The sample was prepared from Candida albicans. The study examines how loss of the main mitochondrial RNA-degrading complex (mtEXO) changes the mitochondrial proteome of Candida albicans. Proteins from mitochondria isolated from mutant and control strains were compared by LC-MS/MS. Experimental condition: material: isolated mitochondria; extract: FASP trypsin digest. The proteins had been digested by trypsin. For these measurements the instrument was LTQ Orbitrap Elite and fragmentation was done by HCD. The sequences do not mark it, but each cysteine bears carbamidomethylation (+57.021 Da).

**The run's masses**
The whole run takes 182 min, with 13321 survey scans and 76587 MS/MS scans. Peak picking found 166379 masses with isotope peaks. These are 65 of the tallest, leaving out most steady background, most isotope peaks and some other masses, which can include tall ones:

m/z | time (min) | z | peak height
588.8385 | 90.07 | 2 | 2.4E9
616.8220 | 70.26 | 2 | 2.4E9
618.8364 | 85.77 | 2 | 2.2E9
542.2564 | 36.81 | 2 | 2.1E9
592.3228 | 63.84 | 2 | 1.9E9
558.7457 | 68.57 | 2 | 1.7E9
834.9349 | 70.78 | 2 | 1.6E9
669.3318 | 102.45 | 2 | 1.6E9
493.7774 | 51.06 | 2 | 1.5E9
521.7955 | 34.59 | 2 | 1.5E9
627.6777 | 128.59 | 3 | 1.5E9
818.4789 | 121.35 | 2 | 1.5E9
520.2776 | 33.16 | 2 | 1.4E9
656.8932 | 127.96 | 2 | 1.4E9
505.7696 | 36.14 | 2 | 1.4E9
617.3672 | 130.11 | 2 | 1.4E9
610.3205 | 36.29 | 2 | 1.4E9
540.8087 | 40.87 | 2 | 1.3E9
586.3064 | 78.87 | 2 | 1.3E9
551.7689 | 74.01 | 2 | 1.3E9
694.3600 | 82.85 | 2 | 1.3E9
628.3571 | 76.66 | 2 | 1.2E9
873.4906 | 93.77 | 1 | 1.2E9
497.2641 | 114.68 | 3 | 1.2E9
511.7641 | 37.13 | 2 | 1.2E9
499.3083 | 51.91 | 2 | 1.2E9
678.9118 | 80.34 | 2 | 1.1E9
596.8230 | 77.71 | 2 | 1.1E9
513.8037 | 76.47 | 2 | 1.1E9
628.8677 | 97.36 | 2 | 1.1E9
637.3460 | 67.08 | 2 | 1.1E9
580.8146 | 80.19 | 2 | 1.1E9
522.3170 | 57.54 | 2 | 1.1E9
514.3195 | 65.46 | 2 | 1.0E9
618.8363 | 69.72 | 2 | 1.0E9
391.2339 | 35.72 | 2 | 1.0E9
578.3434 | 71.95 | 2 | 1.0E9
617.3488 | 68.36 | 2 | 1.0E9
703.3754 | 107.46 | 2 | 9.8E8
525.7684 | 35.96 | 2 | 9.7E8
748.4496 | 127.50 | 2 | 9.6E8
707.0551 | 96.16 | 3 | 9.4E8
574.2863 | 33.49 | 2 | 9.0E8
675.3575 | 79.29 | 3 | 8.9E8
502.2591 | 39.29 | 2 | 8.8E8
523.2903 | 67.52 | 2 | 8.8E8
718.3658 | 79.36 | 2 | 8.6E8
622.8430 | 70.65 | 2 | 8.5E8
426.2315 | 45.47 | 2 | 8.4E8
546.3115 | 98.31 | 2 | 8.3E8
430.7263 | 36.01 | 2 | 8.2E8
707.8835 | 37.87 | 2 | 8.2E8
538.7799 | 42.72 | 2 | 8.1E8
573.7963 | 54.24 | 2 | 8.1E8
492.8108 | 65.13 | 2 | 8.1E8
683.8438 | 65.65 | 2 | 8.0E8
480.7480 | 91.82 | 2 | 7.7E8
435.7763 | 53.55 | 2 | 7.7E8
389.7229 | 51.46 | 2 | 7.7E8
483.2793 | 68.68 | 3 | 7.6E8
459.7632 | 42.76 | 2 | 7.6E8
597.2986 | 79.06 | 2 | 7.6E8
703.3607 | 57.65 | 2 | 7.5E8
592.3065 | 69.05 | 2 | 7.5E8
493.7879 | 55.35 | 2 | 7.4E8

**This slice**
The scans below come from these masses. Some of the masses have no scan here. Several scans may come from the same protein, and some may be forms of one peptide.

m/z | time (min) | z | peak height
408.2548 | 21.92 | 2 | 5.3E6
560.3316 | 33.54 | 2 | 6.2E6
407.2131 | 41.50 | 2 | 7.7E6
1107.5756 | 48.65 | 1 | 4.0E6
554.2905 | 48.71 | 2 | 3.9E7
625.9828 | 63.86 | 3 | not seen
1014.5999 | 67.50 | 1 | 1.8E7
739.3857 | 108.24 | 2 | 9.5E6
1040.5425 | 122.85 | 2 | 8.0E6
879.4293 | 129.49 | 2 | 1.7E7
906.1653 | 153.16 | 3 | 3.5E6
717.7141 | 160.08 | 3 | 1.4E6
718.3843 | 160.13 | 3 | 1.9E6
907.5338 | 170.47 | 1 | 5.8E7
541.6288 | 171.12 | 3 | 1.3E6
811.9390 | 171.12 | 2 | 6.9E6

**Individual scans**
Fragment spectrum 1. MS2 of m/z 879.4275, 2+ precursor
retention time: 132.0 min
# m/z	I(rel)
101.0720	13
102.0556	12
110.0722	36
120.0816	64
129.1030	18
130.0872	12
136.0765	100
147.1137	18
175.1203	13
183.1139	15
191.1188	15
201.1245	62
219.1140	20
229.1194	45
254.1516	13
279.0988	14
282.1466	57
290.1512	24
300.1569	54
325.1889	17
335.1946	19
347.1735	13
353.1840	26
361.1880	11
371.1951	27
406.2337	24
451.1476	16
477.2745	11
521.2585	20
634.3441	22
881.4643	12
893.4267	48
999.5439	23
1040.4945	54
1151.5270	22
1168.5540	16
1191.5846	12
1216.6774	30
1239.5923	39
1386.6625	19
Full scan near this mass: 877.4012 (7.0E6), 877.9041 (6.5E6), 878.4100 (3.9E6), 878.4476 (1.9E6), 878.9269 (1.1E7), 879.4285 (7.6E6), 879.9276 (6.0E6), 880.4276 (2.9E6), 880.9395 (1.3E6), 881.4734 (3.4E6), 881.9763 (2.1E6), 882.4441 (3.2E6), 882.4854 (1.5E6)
Assigned peaks: nothing assigned
Candidate: no confident match

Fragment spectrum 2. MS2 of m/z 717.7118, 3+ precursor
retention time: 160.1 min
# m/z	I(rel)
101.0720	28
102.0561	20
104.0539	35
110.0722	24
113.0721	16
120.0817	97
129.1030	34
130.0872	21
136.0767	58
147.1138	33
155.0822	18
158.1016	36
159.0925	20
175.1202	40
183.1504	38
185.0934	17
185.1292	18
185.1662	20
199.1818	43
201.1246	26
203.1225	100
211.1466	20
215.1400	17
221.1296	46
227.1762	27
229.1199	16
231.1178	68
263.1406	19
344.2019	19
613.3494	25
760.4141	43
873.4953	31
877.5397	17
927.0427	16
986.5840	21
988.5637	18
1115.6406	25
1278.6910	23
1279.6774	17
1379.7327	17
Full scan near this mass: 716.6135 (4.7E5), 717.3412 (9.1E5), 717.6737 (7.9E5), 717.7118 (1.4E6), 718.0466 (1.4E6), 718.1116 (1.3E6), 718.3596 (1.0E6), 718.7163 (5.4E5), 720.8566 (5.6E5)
Assigned peaks:
175.12	y1 +R
613.35	y5
760.41	y6 +F
873.50	y7 +L
986.58	y8 +L
1278.69	y10 +YE
1379.73	y11 +T
231.12	b2 +MV
344.20	b3 +I
203.12	a2
185.13	int(LA)
199.18	int(IL-CO)
215.14	int(TL)
227.18	int(IL)
102.06	imm E
104.05	imm M
110.07	imm H
120.08	imm F
136.08	imm Y
Candidate: MVILADETYELLFSHTLR, confident, 99%

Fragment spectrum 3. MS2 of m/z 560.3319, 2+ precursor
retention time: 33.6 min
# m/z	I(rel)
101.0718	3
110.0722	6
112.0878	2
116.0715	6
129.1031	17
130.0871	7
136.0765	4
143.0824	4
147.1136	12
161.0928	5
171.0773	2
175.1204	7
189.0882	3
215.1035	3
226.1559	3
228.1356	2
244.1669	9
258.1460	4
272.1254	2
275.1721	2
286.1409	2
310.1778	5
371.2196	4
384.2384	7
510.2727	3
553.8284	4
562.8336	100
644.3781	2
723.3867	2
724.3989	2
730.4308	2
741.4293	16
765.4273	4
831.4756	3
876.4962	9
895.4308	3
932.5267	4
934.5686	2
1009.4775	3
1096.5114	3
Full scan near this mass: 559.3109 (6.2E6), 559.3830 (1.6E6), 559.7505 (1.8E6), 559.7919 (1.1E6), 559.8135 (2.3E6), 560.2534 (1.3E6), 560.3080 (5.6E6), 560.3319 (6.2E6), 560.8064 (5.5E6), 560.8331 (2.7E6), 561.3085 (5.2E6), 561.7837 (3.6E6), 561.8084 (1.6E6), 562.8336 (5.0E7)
Assigned peaks:
147.11	y1 +K
244.17	y2 +P
876.50	b8
129.10	y1-H2O
130.09	y1-NH3
226.16	y2-H2O
101.07	imm Q
Candidate: KQVSKTFGPK, tentative, 60% / SLFKTIWPK, doubtful, 5%
Another sequence also explains some of the peaks.

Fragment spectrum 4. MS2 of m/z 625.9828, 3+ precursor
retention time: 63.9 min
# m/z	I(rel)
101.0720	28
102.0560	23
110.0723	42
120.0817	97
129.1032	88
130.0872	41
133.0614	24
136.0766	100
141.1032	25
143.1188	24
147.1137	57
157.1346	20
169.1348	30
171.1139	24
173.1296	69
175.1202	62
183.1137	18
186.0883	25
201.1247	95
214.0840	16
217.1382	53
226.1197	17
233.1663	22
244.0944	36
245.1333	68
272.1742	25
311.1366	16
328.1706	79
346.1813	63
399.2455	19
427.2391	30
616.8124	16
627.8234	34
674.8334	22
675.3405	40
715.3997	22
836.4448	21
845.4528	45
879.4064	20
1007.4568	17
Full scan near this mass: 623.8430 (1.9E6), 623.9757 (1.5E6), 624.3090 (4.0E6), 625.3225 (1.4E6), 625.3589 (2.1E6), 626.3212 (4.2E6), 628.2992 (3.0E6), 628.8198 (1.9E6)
Assigned peaks: nothing assigned
Candidate: no peptide assigned

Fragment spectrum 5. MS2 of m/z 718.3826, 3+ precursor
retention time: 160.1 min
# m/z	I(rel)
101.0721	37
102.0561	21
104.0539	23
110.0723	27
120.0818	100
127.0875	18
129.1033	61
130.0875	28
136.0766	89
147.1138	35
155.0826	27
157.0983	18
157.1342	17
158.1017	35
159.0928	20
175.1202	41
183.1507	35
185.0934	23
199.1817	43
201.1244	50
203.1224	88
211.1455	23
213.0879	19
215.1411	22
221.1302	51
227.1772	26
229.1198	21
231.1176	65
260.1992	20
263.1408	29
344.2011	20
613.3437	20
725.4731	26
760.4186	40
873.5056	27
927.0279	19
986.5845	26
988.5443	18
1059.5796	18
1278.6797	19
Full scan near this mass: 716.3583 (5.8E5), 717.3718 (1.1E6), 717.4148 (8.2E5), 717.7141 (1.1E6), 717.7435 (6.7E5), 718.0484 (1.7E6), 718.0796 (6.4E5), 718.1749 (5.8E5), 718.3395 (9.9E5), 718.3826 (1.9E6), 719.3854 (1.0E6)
Assigned peaks:
175.12	y1 +R
613.34	y5
760.42	y6 +F
873.51	y7 +L
986.58	y8 +L
1278.68	y10 +YE
231.12	b2 +MV
344.20	b3 +I
203.12	a2
199.18	int(IL-CO)
215.14	int(TL)
227.18	int(IL)
102.06	imm E
104.05	imm M
110.07	imm H
120.08	imm F
136.08	imm Y
Candidate: MVILADETYELLFSHTLR picked at isotope +2, fairly confident, 90%

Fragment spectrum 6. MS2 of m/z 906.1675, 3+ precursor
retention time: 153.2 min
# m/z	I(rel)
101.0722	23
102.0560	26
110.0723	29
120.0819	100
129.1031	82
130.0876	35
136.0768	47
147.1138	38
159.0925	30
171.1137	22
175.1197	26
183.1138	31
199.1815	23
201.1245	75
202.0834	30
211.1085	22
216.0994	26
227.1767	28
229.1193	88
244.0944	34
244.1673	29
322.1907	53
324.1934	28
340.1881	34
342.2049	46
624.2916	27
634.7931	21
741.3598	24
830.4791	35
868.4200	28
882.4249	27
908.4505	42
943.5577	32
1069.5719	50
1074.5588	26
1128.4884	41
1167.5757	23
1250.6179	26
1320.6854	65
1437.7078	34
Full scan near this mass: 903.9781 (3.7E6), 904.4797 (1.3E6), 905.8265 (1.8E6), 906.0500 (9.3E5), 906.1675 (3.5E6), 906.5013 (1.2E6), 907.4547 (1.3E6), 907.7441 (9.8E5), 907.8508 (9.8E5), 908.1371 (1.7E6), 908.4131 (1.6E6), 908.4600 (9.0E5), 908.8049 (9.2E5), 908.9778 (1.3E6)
Assigned peaks: nothing assigned
Candidate: not identified

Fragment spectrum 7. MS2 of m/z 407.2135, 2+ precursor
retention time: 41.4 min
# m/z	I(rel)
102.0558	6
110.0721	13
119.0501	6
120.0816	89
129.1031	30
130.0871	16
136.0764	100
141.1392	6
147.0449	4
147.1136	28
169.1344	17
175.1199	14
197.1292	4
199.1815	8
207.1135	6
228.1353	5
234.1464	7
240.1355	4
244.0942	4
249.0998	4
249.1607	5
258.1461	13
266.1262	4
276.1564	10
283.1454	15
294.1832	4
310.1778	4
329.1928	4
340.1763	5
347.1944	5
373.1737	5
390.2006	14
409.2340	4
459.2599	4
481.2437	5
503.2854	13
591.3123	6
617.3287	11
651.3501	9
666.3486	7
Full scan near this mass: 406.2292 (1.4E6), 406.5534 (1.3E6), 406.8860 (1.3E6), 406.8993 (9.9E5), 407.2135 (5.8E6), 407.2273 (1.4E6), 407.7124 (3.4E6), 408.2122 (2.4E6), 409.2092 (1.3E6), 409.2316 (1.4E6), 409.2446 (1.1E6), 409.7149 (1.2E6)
Assigned peaks:
147.11	y1 +K
310.18	y2 +Y
390.20	b4
129.10	y1-H2O
130.09	y1-NH3
373.17	b4-NH3
136.08	imm Y
Candidate: KSSSNYK, doubtful, 20% / QHEKGSK, doubtful, 10%
Another sequence also explains some of the peaks.

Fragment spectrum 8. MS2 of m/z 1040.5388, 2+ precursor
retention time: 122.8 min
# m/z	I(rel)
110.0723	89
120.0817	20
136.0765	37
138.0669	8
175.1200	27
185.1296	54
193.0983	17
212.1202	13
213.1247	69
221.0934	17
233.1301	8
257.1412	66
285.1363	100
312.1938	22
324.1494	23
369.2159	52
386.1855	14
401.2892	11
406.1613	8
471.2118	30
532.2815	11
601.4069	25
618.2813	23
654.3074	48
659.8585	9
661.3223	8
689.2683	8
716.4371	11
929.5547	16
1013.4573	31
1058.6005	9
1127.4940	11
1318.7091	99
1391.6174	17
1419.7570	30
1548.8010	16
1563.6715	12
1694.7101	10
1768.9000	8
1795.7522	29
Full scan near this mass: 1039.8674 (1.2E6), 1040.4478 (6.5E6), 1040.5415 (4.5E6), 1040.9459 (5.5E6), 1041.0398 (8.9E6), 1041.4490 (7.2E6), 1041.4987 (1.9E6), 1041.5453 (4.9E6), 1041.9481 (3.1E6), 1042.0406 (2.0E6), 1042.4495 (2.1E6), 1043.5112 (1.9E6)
Assigned peaks:
175.12	y1 +R
661.32	b6
136.08	imm Y
Candidate: SLPEYAAYQSPEGIERLR picked at isotope +1, tentative, 60%

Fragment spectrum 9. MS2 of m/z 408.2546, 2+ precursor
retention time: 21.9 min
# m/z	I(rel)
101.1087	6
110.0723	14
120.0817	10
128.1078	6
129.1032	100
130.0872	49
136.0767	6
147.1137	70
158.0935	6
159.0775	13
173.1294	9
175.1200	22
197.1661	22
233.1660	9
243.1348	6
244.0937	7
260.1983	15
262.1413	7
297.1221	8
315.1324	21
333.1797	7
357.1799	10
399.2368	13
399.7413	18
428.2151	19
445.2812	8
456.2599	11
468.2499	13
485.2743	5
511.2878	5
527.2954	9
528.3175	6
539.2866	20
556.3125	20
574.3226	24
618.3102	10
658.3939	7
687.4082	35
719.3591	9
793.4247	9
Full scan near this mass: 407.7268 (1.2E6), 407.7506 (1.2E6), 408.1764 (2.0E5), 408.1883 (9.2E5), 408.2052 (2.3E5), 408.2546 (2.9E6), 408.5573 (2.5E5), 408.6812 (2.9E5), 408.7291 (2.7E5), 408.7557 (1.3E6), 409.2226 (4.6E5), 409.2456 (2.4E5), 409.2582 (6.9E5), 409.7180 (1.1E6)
Assigned peaks:
147.11	y1 +K
260.20	y2 +I
445.28	y4 +NA
574.32	y5 +E
687.41	y6 +I
485.27	b4
556.31	b5 +A
129.10	y1-H2O
130.09	y1-NH3
468.25	b4-NH3
539.29	b5-NH3
101.11	a1
528.32	a5
399.74	p-NH3^2
243.13	int(IE)
244.09	int(EN)
297.12	int(ENA-H2O)
315.13	int(ENA)
357.18	int(IEN)
428.22	int(IENA)
Candidate: KIENAIK, confident, 99%

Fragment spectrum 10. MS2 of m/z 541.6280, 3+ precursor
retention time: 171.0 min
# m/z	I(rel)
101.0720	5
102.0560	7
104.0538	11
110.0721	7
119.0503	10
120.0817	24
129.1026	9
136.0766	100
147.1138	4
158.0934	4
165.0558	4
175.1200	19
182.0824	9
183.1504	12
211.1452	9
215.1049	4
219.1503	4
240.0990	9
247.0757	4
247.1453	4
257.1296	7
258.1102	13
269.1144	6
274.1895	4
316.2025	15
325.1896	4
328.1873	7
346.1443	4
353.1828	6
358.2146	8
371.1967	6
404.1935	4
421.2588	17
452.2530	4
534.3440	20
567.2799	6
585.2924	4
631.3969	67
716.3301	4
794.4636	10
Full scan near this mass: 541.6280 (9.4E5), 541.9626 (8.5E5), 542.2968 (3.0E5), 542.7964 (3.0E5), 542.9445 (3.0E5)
Assigned peaks:
175.12	y1 +R
274.19	y2 +V
421.26	y3 +F
534.34	y4 +L
631.40	y5 +P
316.20	y5^2
794.46	y6 +Y
258.11	b2 +EQ
371.20	b3 +I
585.29	b5 +VD
716.33	b6 +M
158.09	y1-NH3
240.10	b2-H2O
353.18	b3-H2O
452.25	b4-H2O
567.28	b5-H2O
102.06	a1
183.15	int(PL-CO)
211.15	int(PL)
215.10	int(VD)
219.15	int(FV-CO)
247.08	int(DM)
247.15	int(FV)
328.19	int(IVD)
346.14	int(VDM)
358.21	int(PLF)
101.07	imm Q
104.05	imm M
120.08	imm F
136.08	imm Y
Candidate: EQIVDMLYPLFVR, confident, 99%

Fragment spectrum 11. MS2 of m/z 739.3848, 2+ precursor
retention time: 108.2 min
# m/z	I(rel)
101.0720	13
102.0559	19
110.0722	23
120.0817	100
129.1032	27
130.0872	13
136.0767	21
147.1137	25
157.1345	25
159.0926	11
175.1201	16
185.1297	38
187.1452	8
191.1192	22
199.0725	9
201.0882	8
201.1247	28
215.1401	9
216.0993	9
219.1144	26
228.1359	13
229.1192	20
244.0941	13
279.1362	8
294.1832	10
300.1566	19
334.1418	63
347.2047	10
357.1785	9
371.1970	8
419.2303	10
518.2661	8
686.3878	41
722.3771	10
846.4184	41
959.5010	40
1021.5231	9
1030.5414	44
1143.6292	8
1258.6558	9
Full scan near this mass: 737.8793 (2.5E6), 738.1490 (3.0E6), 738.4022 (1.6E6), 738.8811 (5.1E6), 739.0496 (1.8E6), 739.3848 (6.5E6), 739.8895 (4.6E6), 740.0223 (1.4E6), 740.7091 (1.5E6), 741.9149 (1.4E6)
Assigned peaks:
147.11	y1 +K
294.18	y2 +F
722.38	y6
185.13	b2 +LA
129.10	y1-H2O
130.09	y1-NH3
157.13	a2
300.16	int(AVE)
102.06	imm E
120.08	imm F
Candidate: LAVENEVAEEVFK picked at isotope +1, tentative, 60%

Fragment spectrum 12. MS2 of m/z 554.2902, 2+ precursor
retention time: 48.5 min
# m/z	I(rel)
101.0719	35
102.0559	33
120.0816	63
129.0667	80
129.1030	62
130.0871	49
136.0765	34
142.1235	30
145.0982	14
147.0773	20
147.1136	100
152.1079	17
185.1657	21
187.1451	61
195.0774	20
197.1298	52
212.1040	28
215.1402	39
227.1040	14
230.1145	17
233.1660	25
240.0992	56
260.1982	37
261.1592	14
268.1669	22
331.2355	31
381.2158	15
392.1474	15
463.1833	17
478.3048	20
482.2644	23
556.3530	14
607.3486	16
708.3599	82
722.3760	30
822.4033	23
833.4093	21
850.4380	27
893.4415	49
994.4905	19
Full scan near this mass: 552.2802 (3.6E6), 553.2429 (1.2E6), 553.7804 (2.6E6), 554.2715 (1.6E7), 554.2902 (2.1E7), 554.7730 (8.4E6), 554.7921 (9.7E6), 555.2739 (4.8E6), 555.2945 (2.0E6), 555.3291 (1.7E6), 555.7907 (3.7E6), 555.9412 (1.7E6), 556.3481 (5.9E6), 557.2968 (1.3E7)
Assigned peaks:
147.11	y1 +K
381.22	y3 +SF
482.26	y4 +T
708.36	y6 +PE
822.40	y7 +N
893.44	y8 +A
994.49	y9 +T
215.14	b2 +LT
129.10	y1-H2O
130.09	y1-NH3
197.13	b2-H2O
268.17	b3-H2O
187.15	a2
212.10	int(NP)
227.10	int(PE)
102.06	imm E
120.08	imm F
Candidate: LTANPETSFK, confident, 99%
Probably co-isolated: EQQDEFAIK, 2+, precursor 554.27. Ions: y2 260.20, y3 331.24, y4 478.30, y5 607.35, y6 722.38, y7 850.44

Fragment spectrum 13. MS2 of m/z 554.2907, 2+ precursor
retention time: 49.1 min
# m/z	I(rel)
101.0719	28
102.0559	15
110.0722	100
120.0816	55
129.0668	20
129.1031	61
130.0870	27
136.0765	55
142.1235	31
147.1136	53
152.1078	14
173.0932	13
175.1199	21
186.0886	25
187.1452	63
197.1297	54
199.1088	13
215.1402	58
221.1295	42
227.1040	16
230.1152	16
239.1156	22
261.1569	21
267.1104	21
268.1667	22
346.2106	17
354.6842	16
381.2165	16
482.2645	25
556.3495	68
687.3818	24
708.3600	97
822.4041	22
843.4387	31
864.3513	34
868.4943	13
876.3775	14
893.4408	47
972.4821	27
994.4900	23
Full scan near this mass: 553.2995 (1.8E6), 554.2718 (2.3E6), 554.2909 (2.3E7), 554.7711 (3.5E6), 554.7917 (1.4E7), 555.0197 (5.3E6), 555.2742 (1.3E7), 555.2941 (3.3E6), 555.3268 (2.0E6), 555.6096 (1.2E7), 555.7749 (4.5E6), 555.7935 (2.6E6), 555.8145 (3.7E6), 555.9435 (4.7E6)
Same precursor as scan 12. Shared peaks include that scan's b2, y1, y3, y4, y6, y7, y8 and y9.
Assigned peaks:
147.11	y1 +K
381.22	y3 +SF
482.26	y4 +T
708.36	y6 +PE
354.68	y6^2
822.40	y7 +N
893.44	y8 +A
994.49	y9 +T
215.14	b2 +LT
129.10	y1-H2O
130.09	y1-NH3
197.13	b2-H2O
268.17	b3-H2O
187.15	a2
173.09	int(TA)
186.09	int(AN)
199.11	int(PE-CO)
227.10	int(PE)
102.06	imm E
120.08	imm F
Candidate: LTANPETSFK, confident, 99%

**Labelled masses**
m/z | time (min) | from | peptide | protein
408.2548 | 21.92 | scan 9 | KIENAIK | Mitochondrial 54S ribosomal protein MRP49 (Q5AH35)
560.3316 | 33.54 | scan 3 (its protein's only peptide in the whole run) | KQVSKTFGPK (uncertain) | DNA polymerase alpha subunit B (A0A1D8PE62), if the peptide is right (rests on one peptide)
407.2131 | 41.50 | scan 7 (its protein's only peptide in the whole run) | KSSSNYK (only a guess) | Uncharacterized protein (Q5A875), if the peptide is right (rests on one peptide)
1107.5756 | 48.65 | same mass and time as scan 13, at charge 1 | LTANPETSFK | Mitochondrial 54S ribosomal protein MRP49 (Q5AH35)
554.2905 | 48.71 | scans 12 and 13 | LTANPETSFK | Mitochondrial 54S ribosomal protein MRP49 (Q5AH35)
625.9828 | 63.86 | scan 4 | unassigned | -
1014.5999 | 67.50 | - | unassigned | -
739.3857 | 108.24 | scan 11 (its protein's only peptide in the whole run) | LAVENEVAEEVFK picked at isotope +1 (uncertain) | GYP2, if the peptide is right (rests on one peptide)
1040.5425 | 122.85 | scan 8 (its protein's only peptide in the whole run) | SLPEYAAYQSPEGIERLR picked at isotope +1 (uncertain) | GYP2, if the peptide is right (rests on one peptide)
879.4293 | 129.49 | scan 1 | unassigned | -
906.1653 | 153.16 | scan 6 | unassigned | -
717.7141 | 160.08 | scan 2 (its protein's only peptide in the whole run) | MVILADETYELLFSHTLR | GYP2 (rests on one peptide)
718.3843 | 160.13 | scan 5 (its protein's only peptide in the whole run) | MVILADETYELLFSHTLR picked at isotope +2 | GYP2 (rests on one peptide)
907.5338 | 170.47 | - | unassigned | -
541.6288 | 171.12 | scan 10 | EQIVDMLYPLFVR | EFG1
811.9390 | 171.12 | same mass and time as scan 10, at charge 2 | EQIVDMLYPLFVR | EFG1

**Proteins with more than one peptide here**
- Scans 9, 12 and 13: 2 peptides of Mitochondrial 54S ribosomal protein MRP49 (CAALFM_C702120CA, Q5AH35). These scans cover residues 16-22 and 27-36 of its 153 residues.